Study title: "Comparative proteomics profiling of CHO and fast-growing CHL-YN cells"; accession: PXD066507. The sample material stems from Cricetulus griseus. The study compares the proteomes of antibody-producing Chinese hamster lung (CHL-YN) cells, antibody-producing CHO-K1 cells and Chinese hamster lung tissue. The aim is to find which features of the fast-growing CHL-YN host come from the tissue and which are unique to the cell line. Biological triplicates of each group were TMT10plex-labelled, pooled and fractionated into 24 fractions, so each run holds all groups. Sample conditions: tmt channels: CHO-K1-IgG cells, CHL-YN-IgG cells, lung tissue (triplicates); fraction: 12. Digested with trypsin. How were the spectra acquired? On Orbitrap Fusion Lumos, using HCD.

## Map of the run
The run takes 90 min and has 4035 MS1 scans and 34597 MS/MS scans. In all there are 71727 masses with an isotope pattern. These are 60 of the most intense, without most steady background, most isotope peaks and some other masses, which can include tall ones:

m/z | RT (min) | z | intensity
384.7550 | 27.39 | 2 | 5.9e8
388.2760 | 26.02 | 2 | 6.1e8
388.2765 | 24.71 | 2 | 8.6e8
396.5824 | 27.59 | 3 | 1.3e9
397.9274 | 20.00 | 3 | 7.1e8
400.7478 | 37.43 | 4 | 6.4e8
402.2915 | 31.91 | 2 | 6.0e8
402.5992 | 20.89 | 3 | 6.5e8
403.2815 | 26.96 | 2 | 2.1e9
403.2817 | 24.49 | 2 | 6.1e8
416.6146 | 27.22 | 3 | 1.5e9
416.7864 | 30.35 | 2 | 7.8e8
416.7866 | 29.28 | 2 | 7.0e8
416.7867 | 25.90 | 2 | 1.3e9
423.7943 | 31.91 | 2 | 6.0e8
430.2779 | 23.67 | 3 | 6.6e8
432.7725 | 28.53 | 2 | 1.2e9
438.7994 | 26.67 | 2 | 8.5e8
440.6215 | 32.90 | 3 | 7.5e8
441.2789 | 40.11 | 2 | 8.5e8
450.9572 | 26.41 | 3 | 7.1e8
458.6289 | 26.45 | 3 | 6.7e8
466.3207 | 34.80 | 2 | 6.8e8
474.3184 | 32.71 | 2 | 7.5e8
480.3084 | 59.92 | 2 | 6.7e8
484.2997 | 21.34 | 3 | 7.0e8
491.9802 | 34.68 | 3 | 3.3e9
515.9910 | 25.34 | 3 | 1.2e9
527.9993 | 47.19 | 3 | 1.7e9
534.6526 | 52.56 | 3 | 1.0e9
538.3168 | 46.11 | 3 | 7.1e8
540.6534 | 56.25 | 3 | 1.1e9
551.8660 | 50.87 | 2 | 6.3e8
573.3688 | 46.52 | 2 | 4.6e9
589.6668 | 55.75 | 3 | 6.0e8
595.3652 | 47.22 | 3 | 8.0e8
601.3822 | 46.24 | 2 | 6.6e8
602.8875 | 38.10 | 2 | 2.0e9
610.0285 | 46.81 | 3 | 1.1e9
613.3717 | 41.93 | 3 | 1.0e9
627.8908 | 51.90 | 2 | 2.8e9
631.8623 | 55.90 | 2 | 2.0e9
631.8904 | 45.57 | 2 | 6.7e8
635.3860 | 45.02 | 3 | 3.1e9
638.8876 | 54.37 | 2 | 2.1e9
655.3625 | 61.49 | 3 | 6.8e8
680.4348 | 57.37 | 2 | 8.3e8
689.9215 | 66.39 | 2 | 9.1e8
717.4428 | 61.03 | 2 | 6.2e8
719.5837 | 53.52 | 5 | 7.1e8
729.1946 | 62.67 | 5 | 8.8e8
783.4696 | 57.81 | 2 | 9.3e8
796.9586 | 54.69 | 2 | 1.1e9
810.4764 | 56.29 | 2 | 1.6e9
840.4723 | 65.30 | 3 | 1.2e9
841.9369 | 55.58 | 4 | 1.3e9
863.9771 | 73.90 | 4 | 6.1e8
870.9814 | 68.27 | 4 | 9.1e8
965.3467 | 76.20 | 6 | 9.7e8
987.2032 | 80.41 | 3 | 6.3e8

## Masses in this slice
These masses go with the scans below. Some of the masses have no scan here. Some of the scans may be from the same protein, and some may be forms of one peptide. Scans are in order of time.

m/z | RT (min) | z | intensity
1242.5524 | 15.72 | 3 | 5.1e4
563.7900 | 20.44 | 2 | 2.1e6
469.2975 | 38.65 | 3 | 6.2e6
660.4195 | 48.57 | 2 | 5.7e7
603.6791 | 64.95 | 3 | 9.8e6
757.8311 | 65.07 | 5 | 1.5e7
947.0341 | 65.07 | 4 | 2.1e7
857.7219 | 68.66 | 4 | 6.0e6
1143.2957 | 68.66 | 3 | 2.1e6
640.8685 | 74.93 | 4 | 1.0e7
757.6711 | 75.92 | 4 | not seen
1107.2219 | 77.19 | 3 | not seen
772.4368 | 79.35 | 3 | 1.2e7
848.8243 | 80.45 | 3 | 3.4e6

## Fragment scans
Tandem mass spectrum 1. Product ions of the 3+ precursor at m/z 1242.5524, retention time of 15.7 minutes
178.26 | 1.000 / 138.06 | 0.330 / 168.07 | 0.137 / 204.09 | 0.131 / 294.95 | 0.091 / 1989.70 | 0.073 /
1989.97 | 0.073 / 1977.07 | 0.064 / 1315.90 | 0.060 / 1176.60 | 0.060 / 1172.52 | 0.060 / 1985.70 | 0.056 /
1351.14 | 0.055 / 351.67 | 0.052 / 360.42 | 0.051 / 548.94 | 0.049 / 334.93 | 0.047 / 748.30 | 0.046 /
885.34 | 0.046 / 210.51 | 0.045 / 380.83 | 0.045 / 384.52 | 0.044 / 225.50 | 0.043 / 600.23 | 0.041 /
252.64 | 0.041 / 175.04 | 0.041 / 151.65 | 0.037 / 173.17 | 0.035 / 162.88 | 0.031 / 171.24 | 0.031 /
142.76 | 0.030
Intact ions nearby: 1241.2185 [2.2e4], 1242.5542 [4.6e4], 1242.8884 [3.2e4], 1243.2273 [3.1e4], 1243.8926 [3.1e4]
Assignments: no ion series assigned
Shortlist: no confident match

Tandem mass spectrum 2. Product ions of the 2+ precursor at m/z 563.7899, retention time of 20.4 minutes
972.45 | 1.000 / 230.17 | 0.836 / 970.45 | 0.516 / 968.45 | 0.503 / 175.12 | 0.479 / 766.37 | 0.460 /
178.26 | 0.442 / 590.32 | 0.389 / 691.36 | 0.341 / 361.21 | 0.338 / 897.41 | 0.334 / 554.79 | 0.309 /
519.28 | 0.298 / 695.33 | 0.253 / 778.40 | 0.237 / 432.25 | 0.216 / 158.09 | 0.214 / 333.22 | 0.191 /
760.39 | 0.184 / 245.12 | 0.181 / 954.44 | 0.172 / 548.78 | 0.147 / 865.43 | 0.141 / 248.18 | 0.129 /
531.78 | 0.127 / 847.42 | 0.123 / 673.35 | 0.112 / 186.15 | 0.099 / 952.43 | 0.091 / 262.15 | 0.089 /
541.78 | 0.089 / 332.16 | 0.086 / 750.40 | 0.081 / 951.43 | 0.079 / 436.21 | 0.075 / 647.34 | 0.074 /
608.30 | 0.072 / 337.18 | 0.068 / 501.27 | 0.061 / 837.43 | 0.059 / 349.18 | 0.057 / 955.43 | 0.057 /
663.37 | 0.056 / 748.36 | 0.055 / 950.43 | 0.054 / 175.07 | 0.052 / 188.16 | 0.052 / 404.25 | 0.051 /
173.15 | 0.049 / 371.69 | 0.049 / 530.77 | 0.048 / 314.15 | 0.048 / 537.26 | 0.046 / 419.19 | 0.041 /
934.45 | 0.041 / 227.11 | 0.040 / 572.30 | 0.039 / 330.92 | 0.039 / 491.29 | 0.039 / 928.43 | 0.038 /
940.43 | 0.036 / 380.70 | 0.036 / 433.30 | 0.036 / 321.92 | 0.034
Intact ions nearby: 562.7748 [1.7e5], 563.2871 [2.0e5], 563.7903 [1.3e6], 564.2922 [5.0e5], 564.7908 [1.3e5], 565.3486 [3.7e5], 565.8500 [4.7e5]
Assignments:
175.12  y1+
262.15  y2+
349.18  y3+
436.21  y4+
537.26  y5+
608.30  y6+
695.33  y7+
766.37  y8+
361.21  b1+
432.25  b2+
519.28  b3+
590.32  b4+
691.36  b5+
778.40  b6+
865.43  b7+
158.09  y1-NH3+
245.12  y2-NH3+
332.16  y3-NH3+
419.19  y4-NH3+
748.36  y8-H2O+
501.27  b3-H2O+
572.30  b4-H2O+
673.35  b5-H2O+
760.39  b6-H2O+
847.42  b7-H2O+
934.45  b8-H2O+
333.22  a1+
404.25  a2+
491.29  a3+
663.37  a5+
750.40  a6+
837.43  a7+
554.79  parent-H2O++
175.07  internal SS
230.17  cleaved tag
Shortlist:
1. (+229.16)-MASATSSSR	0.99

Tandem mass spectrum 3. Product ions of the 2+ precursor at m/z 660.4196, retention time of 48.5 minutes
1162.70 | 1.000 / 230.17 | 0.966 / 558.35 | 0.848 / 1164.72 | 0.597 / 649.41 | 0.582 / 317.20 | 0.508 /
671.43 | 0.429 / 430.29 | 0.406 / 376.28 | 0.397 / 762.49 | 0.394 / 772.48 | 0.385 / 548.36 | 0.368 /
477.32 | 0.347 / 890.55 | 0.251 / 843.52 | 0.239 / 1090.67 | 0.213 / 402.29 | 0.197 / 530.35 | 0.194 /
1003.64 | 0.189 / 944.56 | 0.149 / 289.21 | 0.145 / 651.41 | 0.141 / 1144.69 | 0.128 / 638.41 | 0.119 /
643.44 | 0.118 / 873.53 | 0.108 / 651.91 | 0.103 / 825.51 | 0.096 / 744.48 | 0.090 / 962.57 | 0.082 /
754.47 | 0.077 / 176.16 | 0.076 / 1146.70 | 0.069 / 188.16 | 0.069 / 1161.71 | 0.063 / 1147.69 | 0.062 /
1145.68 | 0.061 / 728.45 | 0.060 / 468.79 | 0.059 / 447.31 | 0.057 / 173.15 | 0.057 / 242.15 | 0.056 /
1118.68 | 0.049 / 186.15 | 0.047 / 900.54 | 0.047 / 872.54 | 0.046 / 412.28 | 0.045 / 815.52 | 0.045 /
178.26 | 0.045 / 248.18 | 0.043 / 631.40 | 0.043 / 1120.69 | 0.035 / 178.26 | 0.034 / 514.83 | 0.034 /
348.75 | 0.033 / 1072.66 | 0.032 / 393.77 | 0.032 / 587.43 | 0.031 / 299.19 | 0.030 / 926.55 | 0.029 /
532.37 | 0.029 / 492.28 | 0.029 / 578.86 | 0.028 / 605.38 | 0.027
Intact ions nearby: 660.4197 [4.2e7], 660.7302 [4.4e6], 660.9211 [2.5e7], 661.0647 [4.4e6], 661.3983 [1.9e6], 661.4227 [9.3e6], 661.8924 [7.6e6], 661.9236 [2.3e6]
Assignments:
376.28  y1+
477.32  y2+
548.36  y3+
649.41  y4+
762.49  y5+
890.55  y6+
1003.64  y7+
317.20  b1+
430.29  b2+
558.35  b3+
671.43  b4+
772.48  b5+
843.52  b6+
944.56  b7+
631.40  y4-H2O+
744.48  y5-H2O+
872.54  y6-H2O+
873.53  y6-NH3+
412.28  b2-H2O+
754.47  b5-H2O+
825.51  b6-H2O+
926.55  b7-H2O+
289.21  a1+
402.29  a2+
530.35  a3+
643.44  a4+
815.52  a6+
651.41  parent-H2O++
651.91  parent-NH3++
242.15  internal LQ
230.17  cleaved tag
Shortlist:
1. (+229.16)-SLQLTATK(+229.16)	0.98

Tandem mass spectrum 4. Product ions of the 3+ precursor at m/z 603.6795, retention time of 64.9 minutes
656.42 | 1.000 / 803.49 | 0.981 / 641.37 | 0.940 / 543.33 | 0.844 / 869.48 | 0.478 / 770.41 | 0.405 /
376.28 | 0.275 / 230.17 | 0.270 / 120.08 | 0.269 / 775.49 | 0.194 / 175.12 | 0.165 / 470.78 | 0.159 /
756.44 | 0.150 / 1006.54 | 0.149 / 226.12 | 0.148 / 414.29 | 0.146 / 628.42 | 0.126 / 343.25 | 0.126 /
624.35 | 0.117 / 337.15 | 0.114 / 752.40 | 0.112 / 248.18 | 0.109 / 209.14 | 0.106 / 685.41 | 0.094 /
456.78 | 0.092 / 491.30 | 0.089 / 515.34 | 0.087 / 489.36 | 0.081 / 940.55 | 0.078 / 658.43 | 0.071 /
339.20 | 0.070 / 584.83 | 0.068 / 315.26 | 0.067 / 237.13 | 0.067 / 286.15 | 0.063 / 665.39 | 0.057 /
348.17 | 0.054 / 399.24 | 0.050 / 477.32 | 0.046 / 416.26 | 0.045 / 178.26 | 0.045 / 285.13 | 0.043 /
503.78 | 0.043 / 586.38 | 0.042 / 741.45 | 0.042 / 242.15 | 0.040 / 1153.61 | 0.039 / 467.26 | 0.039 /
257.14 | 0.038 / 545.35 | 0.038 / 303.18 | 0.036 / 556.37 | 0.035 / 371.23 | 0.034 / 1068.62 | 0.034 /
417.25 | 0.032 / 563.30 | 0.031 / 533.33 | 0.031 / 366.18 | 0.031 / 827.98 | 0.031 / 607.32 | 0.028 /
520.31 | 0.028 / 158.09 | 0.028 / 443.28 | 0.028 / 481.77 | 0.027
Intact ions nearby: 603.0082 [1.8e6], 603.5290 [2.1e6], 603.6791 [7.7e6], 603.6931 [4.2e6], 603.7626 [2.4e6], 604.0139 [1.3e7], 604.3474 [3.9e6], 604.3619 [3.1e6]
Assignments:
175.12  y1+
303.18  y2+
416.26  y3+
641.37  y5+
770.41  y6+
869.48  y7+
1006.54  y8+
503.78  y8++
1153.61  y9+
343.25  b1+
414.29  b2+
543.33  b3+
656.42  b4+
803.49  b5+
470.78  b6++
520.31  b7++
584.83  b8++
158.09  y1-NH3+
286.15  y2-NH3+
399.24  y3-NH3+
624.35  y5-NH3+
752.40  y6-H2O+
315.26  a1+
515.34  a3+
628.42  a4+
775.49  a5+
209.14  internal HV-CO
226.12  internal PQ
237.13  internal HV
242.15  internal QL
257.14  internal FH-CO
285.13  internal FH
339.20  internal PQL
348.17  internal HVE-H2O
366.18  internal HVE
467.26  internal PQLQ
120.08  immonium F
230.17  cleaved tag
Shortlist:
1. (+229.16)-IAELFHVEPQLQR	0.99

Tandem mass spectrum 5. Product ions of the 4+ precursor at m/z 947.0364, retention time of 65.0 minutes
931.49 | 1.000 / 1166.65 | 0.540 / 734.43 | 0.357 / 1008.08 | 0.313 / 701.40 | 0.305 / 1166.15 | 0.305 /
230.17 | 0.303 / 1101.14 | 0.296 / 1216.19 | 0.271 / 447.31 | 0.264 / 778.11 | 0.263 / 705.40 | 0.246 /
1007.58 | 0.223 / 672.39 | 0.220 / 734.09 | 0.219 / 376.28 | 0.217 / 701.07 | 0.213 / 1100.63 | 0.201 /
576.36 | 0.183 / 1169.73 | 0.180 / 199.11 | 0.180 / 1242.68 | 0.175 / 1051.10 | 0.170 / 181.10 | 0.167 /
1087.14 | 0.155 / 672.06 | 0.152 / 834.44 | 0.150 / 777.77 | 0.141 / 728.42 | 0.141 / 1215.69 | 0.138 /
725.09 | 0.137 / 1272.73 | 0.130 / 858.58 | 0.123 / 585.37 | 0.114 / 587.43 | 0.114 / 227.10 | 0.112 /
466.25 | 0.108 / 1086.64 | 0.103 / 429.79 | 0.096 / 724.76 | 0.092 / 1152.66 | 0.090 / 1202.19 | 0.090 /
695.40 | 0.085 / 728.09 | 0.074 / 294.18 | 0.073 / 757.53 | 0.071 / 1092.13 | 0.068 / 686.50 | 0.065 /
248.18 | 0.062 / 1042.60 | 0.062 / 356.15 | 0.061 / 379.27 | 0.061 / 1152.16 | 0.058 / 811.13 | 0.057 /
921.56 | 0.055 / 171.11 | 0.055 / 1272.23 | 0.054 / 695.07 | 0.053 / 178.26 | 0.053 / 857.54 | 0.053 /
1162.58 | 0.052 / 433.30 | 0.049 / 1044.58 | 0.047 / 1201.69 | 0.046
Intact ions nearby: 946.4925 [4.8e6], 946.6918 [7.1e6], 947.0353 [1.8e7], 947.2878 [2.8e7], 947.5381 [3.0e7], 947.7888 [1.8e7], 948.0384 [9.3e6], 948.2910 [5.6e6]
Assignments:
376.28  y1+
447.31  y2+
576.36  y3+
705.40  y4+
834.44  y5+
931.49  y6+
466.25  y6++
1044.58  y7+
1242.68  y9+
587.43  b1+
686.50  b2+
757.53  b3+
379.27  b3++
858.58  b4+
429.79  b4++
1169.73  b7+
585.37  b7++
921.56  b10++
1007.58  b12++
672.06  b12+++
1051.10  b13++
701.07  b13+++
1100.63  b14++
734.09  b14+++
1166.15  b15++
777.77  b15+++
1215.69  b16++
1272.23  b17++
1042.60  b13-NH3++
1092.13  b14-NH3++
171.11  internal VA
181.10  internal TP-H2O
199.11  internal TP
227.10  internal PE
356.15  internal PEE
230.17  cleaved tag
672.39  b12+++ iso1
701.40  b13+++ iso1
734.43  b14+++ iso1
778.11  b15+++ iso1
1008.08  b12++ iso1
1101.14  b14++ iso1
1166.65  b15++ iso1
1216.19  b16++ iso1
1272.73  b17++ iso1
Shortlist:
1. (+229.16)-K(+229.16)VATPVDWK(+229.16)EGDSVMVLPTIPEEEAK(+229.16)	0.99

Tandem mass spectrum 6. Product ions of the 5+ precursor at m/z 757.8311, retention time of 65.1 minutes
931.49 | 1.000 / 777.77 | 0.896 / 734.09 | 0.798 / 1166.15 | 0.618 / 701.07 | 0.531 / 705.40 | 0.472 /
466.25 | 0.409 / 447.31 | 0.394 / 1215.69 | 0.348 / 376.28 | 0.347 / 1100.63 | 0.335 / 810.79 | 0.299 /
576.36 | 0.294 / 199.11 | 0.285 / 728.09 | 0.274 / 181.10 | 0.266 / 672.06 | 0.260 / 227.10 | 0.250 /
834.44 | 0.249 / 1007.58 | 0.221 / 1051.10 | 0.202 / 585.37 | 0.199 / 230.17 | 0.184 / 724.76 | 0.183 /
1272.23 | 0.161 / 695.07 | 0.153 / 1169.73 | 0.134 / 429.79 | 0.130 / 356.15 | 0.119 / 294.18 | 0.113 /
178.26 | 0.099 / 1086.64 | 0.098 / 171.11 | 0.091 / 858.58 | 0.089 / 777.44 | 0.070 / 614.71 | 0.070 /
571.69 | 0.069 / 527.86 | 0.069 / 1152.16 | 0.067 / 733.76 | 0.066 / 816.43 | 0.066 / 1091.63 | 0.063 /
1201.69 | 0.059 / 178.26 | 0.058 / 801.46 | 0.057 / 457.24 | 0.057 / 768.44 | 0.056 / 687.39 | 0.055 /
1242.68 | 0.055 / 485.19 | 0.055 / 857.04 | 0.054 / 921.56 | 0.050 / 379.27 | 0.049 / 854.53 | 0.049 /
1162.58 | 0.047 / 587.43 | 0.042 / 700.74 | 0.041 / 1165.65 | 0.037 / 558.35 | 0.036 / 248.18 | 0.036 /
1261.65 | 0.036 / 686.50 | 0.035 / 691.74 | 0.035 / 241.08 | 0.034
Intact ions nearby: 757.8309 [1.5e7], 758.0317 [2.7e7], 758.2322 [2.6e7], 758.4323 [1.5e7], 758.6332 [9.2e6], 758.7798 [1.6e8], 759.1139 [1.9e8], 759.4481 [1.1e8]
Same neutral mass as scan 5, at another charge and at about the same time. The peaks in common include that scan's y1+, y2+, y3+, y4+, y5+, y6+, y6++ and y9+.
Assignments:
376.28  y1+
447.31  y2+
576.36  y3+
705.40  y4+
834.44  y5+
931.49  y6+
466.25  y6++
1242.68  y9+
587.43  b1+
686.50  b2+
379.27  b3++
858.58  b4+
429.79  b4++
527.86  b6++
1169.73  b7+
585.37  b7++
857.04  b9++
571.69  b9+++
921.56  b10++
614.71  b10+++
1007.58  b12++
672.06  b12+++
1051.10  b13++
701.07  b13+++
1100.63  b14++
734.09  b14+++
1166.15  b15++
777.77  b15+++
1215.69  b16++
810.79  b16+++
1272.23  b17++
558.35  y3-H2O+
687.39  y4-H2O+
816.43  y5-H2O+
457.24  y6-H2O++
1091.63  b14-H2O++
171.11  internal VA
181.10  internal TP-H2O
199.11  internal TP
227.10  internal PE
356.15  internal PEE
485.19  internal PEEE
230.17  cleaved tag
Shortlist:
1. (+229.16)-K(+229.16)VATPVDWK(+229.16)EGDSVMVLPTIPEEEAK(+229.16)	0.99

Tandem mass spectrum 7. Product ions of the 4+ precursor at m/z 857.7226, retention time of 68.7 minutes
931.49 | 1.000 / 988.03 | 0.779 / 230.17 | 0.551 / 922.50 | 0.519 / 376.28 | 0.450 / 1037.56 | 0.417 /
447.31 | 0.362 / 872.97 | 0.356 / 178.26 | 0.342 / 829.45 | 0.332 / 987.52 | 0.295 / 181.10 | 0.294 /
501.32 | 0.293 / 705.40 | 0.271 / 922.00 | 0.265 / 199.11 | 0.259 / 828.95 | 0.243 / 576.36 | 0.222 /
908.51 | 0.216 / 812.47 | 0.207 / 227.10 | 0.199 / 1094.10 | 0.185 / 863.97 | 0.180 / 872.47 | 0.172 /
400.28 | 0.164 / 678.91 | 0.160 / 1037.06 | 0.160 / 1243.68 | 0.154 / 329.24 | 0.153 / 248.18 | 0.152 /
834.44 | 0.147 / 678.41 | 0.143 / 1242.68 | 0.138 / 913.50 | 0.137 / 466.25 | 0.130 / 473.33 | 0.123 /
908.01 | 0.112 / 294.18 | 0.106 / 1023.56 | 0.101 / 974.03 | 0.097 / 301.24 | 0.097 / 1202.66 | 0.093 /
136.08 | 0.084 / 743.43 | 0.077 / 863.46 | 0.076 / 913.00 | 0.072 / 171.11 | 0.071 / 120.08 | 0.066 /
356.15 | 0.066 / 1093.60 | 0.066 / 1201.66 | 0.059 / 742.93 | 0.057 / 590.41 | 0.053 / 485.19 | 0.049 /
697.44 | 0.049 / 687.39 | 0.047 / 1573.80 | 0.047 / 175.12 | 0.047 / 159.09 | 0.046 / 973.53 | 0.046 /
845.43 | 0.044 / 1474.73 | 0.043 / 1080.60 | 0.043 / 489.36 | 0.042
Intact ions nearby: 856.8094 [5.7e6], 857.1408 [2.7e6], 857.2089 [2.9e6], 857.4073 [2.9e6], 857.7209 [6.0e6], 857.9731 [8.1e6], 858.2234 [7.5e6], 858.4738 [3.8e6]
Compared with scan 5, the neutral mass is about 357.26 Da lighter. Shared peaks include that scan's y1+, y2+, y3+, y4+, y5+, y6+, y6++ and y9+. Shifted by that mass, divided by the ion's charge: that scan's b2+ to 329.24 (b1+ here), b3+ to 400.28 (b2+ here), b4+ to 501.32 (b3+ here), b7+ to 812.47 (b6+ here), b10++ to 742.93 (b9++ here).
Assignments:
376.28  y1+
447.31  y2+
576.36  y3+
705.40  y4+
834.44  y5+
931.49  y6+
466.25  y6++
1242.68  y9+
329.24  b1+
400.28  b2+
501.32  b3+
697.44  b5+
812.47  b6+
678.41  b8++
742.93  b9++
828.95  b11++
872.47  b12++
922.00  b13++
987.52  b14++
1037.06  b15++
1093.60  b16++
687.39  y4-H2O+
863.46  b12-H2O++
913.00  b13-H2O++
301.24  a1+
473.33  a3+
171.11  internal TP-CO
181.10  internal TP-H2O
199.11  internal TP
227.10  internal PE
356.15  internal PEE
485.19  internal PEEE
159.09  immonium W
230.17  cleaved tag
678.91  b8++ iso1
743.43  b9++ iso1
829.45  b11++ iso1
872.97  b12++ iso1
913.50  b13-H2O++ iso1
922.50  b13++ iso1
1243.68  y9+ iso1
Shortlist:
1. (+229.16)-VATPVDWK(+229.16)EGDSVMVLPTIPEEEAK(+229.16)	0.99

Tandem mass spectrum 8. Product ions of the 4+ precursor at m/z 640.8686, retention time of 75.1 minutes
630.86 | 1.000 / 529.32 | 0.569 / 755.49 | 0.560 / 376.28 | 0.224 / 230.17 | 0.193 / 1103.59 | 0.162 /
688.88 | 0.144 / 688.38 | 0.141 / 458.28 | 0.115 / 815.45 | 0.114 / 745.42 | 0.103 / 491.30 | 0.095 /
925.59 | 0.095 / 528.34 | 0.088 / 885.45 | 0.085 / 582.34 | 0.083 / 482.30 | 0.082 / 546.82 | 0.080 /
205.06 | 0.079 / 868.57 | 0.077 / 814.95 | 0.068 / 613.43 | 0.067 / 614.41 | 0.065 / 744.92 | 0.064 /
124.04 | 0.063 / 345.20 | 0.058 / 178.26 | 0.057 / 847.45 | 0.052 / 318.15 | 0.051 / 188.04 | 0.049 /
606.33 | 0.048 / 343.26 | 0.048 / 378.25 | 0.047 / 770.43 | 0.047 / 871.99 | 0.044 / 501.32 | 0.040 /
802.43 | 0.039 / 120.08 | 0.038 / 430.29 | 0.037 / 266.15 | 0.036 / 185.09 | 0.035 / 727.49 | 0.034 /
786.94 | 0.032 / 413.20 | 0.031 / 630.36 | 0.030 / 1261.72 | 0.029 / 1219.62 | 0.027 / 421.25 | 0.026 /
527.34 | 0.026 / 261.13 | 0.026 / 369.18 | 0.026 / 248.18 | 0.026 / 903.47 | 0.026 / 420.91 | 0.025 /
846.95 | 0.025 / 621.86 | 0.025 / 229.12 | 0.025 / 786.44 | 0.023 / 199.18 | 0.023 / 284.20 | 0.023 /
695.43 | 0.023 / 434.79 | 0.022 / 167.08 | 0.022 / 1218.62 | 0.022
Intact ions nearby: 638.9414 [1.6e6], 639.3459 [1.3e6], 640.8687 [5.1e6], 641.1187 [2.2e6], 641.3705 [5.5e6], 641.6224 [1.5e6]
Assignments:
376.28  y1+
491.30  y2+
606.33  y3+
482.30  y4++
546.82  y5++
582.34  y6++
630.86  y7++
420.91  y7+++
688.38  y8++
744.92  y9++
846.95  y11++
345.20  b1+
458.28  b2+
529.32  b3+
755.49  b5+
868.57  b6+
925.59  b7+
621.86  y7-H2O++
814.95  y11-CH4SO++
430.29  a2+
501.32  a3+
727.49  a5+
205.06  internal GM(+15.99)
229.12  internal LD
261.13  internal M(+15.99)L
284.20  internal LLG
318.15  internal LGM(+15.99)
770.43  internal PAEK(+229.16)D
885.45  internal PAEK(+229.16)DD
230.17  cleaved tag
421.25  y7+++ iso1
688.88  y8++ iso1
745.42  y9++ iso1
815.45  y11-CH4SO++ iso1
Shortlist:
1. (+229.16)-DLAILLGM(+15.99)LDPAEK(+229.16)DDK(+229.16)	0.99

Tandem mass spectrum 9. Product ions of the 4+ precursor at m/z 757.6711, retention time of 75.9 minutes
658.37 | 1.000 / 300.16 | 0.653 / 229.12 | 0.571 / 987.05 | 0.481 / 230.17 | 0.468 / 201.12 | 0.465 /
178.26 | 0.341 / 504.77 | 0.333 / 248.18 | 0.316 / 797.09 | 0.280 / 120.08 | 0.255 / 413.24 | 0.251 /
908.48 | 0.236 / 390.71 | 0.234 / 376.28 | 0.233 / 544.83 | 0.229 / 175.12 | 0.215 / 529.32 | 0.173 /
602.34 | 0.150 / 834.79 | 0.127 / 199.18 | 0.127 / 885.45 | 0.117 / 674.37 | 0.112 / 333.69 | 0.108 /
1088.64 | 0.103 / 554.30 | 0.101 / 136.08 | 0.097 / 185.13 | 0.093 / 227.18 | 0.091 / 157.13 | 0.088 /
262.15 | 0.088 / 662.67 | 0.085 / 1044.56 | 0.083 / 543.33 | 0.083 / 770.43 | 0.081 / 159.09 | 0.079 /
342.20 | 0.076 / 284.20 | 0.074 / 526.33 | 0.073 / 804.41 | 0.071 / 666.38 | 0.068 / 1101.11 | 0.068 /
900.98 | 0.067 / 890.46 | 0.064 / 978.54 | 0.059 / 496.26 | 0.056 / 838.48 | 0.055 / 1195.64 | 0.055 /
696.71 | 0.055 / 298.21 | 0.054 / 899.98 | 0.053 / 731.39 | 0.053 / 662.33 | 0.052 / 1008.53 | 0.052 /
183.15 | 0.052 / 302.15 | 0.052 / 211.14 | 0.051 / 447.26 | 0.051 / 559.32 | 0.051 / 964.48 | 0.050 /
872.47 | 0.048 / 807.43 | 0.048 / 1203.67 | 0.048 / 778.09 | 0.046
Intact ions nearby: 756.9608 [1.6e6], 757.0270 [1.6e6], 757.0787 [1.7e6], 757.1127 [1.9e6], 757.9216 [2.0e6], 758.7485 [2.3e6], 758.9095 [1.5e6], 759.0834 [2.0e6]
Assignments:
175.12  y1+
543.33  y5+
674.37  y6+
731.39  y7+
1088.64  y8+
544.83  y8++
1203.67  y9+
602.34  y9++
838.48  y11++
559.32  y11+++
987.05  y14++
658.37  y14+++
1044.56  y15++
696.71  y15+++
1101.11  y16++
778.09  y17+++
797.09  y18+++
834.79  y19+++
229.12  b2+
300.16  b3+
413.24  b4+
526.33  b5+
978.54  y14-NH3++
201.12  a2+
157.13  internal LA-CO
185.13  internal LA
199.18  internal IL-CO
227.18  internal IL
284.20  internal LLG
298.21  internal LAI
302.15  internal LGM
770.43  internal PAEK(+229.16)D
885.45  internal PAEK(+229.16)DD
230.17  cleaved tag
Shortlist:
1. DLAILLGMLDPAEK(+229.16)DDK(+229.16)GMPVTAR	0.99

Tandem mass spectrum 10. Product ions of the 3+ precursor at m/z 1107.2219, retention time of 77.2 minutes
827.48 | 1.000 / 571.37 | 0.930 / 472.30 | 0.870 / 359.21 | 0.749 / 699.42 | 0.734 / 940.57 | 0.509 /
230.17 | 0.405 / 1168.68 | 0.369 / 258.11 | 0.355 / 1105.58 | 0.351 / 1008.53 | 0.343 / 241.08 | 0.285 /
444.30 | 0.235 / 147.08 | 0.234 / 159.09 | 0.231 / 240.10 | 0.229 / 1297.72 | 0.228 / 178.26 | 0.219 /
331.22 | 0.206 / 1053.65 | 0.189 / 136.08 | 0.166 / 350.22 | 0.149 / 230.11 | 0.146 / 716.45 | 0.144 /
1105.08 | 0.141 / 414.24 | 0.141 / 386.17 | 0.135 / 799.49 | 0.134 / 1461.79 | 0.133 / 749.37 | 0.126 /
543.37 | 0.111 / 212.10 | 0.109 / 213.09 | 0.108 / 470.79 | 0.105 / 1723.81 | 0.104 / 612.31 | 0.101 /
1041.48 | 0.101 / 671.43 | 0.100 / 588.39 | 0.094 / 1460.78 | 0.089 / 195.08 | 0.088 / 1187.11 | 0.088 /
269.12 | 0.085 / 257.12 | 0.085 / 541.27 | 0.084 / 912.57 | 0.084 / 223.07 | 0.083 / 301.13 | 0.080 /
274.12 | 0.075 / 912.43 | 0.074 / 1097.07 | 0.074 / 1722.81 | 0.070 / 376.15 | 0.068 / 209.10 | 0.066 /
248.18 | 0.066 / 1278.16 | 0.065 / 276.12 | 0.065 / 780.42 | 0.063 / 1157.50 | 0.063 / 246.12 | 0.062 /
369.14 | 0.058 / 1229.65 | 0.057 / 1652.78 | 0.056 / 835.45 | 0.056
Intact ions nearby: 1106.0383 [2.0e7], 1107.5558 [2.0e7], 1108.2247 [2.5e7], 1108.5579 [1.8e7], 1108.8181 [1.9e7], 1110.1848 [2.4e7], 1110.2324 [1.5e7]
Assignments:
147.08  y1+
276.12  y2+
1722.81  y15+
359.21  b1+
472.30  b2+
571.37  b3+
699.42  b4+
827.48  b5+
940.57  b6+
1053.65  b7+
1168.68  b8+
1297.72  b9+
1460.78  b10+
1105.08  b17++
258.11  y2-H2O+
386.17  y3-H2O+
1278.16  b20-NH3++
331.22  a1+
444.30  a2+
543.37  a3+
671.43  a4+
799.49  a5+
912.57  a6+
209.10  internal HA
212.10  internal TQ-H2O
213.09  internal PD
230.11  internal TQ
246.12  internal SW-CO
257.12  internal QQ
274.12  internal SW
301.13  internal YH
376.15  internal PDY
136.08  immonium Y
159.09  immonium W
230.17  cleaved tag
1105.58  b17++ iso1
1461.79  b10+ iso1
1723.81  y15+ iso1
Shortlist:
1. (+229.16)-EIVQQLIDEYHAATRPDYISWGTQEQ	0.99

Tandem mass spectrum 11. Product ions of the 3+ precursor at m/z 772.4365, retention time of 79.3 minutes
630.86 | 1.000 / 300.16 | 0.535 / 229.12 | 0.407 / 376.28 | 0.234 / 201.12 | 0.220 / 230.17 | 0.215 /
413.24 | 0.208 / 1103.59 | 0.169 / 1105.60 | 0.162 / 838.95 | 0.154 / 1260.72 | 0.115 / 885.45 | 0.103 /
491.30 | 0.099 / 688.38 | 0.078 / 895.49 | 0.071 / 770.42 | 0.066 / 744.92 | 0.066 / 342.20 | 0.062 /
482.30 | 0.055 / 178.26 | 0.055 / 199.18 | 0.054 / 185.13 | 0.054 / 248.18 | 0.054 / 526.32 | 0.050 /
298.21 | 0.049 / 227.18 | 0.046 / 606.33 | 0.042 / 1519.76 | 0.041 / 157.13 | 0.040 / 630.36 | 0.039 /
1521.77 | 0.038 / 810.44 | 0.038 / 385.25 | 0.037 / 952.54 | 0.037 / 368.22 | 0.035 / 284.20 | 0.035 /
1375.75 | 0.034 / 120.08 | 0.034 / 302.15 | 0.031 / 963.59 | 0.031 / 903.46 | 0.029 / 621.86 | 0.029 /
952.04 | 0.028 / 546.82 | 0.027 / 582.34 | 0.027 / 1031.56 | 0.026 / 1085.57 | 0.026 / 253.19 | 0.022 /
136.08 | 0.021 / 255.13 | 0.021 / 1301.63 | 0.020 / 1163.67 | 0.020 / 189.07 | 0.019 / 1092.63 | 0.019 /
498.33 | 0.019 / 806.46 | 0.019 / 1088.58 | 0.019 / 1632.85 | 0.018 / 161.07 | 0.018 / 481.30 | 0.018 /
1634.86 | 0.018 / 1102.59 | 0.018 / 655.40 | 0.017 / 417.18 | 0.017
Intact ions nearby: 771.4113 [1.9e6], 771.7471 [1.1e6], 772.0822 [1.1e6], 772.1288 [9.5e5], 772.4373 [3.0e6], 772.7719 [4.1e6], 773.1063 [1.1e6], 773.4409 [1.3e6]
Against scan 8, this peptide measures about 245.16 Da lighter. Shared peaks include that scan's y2+, y3+, y4++, y5++, y6++, y7++, y8++ and y9++.
Assignments:
376.28  y1+
491.30  y2+
606.33  y3+
963.59  y4+
482.30  y4++
1092.63  y5+
546.82  y5++
1163.67  y6+
582.34  y6++
1260.72  y7+
630.86  y7++
1375.75  y8+
688.38  y8++
744.92  y9++
810.44  y10++
838.95  y11++
895.49  y12++
952.04  y13++
229.12  b2+
300.16  b3+
413.24  b4+
526.32  b5+
621.86  y7-H2O++
201.12  a2+
385.25  a4+
498.33  a5+
157.13  internal LA-CO
161.07  internal GM-CO
185.13  internal LA
189.07  internal GM
199.18  internal IL-CO
227.18  internal IL
284.20  internal LLG
298.21  internal LAI
302.15  internal LGM
417.18  internal GMLD
655.40  internal PAEK(+229.16)
770.42  internal PAEK(+229.16)D
885.45  internal PAEK(+229.16)DD
230.17  cleaved tag
952.54  y13++ iso1
Shortlist:
1. DLAILLGMLDPAEK(+229.16)DDK(+229.16)	0.99

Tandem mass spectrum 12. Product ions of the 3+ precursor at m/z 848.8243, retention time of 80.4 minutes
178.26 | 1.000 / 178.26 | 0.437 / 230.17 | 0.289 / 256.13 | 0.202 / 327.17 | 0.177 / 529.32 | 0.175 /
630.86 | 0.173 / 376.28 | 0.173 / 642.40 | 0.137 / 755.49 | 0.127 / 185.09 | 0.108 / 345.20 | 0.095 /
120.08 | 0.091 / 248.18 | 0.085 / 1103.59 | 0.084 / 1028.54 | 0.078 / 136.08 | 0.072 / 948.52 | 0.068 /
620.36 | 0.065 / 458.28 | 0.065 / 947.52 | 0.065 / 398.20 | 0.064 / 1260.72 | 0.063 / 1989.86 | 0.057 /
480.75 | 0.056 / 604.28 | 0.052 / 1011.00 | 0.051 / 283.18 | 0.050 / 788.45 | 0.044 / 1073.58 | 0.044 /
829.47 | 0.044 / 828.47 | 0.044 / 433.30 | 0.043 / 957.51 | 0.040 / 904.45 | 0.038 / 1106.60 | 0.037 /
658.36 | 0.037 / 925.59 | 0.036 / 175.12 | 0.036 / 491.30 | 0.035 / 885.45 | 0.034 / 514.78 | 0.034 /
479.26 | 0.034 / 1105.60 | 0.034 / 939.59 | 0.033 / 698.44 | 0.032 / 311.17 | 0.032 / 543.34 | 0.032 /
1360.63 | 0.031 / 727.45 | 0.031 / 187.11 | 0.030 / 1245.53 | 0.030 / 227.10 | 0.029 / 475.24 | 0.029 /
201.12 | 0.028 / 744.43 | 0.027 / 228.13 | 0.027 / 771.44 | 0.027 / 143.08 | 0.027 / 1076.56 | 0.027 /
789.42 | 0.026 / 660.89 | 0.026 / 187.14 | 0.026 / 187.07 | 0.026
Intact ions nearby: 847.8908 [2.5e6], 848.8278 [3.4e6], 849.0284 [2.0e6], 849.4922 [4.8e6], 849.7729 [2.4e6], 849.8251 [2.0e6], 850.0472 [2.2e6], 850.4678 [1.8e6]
Against scan 11, this peptide measures about 229.16 Da heavier. Recurring here: scan 11's y1+, y2+, y7+ and y7++. Moved by the same mass: that scan's b2+ to 458.28, b3+ to 529.32, b4+ to 642.40, b5+ to 755.49.
Assignments:
376.28  y1+
491.30  y2+
1260.72  y7+
630.86  y7++
345.20  b1+
458.28  b2+
529.32  b3+
642.40  b4+
755.49  b5+
925.59  b7+
885.45  internal PAEK(+229.16)DD
230.17  cleaved tag
Shortlist:
1. (+229.16)-DLAILLGMLDPAEK(+229.16)DDK(+229.16)	0.99

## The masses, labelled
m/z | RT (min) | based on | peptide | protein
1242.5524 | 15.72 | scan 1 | not assigned | -
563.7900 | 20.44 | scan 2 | (+229.16)-MASATSSSR | E3 ubiquitin-protein ligase UHRF (A0A061I1Z0)
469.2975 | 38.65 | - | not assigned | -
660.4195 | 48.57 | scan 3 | (+229.16)-SLQLTATK(+229.16) | Prdx6
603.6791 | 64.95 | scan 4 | (+229.16)-IAELFHVEPQLQR | E3 ubiquitin-protein ligase UHRF (A0A061I1Z0)
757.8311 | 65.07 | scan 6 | (+229.16)-K(+229.16)VATPVDWK(+229.16)EGDSVMVLPTIPEEEAK(+229.16) | Prdx6
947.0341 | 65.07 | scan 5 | (+229.16)-K(+229.16)VATPVDWK(+229.16)EGDSVMVLPTIPEEEAK(+229.16) | Prdx6
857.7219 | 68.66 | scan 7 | (+229.16)-VATPVDWK(+229.16)EGDSVMVLPTIPEEEAK(+229.16) | Prdx6
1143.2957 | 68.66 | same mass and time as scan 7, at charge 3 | (+229.16)-VATPVDWK(+229.16)EGDSVMVLPTIPEEEAK(+229.16) | Prdx6
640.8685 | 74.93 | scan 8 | (+229.16)-DLAILLGM(+15.99)LDPAEK(+229.16)DDK(+229.16) | Prdx6
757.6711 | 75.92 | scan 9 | DLAILLGMLDPAEK(+229.16)DDK(+229.16)GMPVTAR | Prdx6
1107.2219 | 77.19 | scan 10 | (+229.16)-EIVQQLIDEYHAATRPDYISWGTQEQ | Tubg1
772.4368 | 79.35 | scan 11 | DLAILLGMLDPAEK(+229.16)DDK(+229.16) | Prdx6
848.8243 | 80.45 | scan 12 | (+229.16)-DLAILLGMLDPAEK(+229.16)DDK(+229.16) | Prdx6

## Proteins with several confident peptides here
- Scans 2 and 4: 2 peptides of E3 ubiquitin-protein ligase UHRF (H671_5g15174, A0A061I1Z0). These scans cover residues 43-55 and 402-410 of its 1620 residues.
- Scans 3, 5, 6, 7, 8, 9, 11 and 12: 5 peptides of Peroxiredoxin-6 (Prdx6, A0A8C2LBB3). These scans cover residues 109-132 and 166-199 of its 224 residues.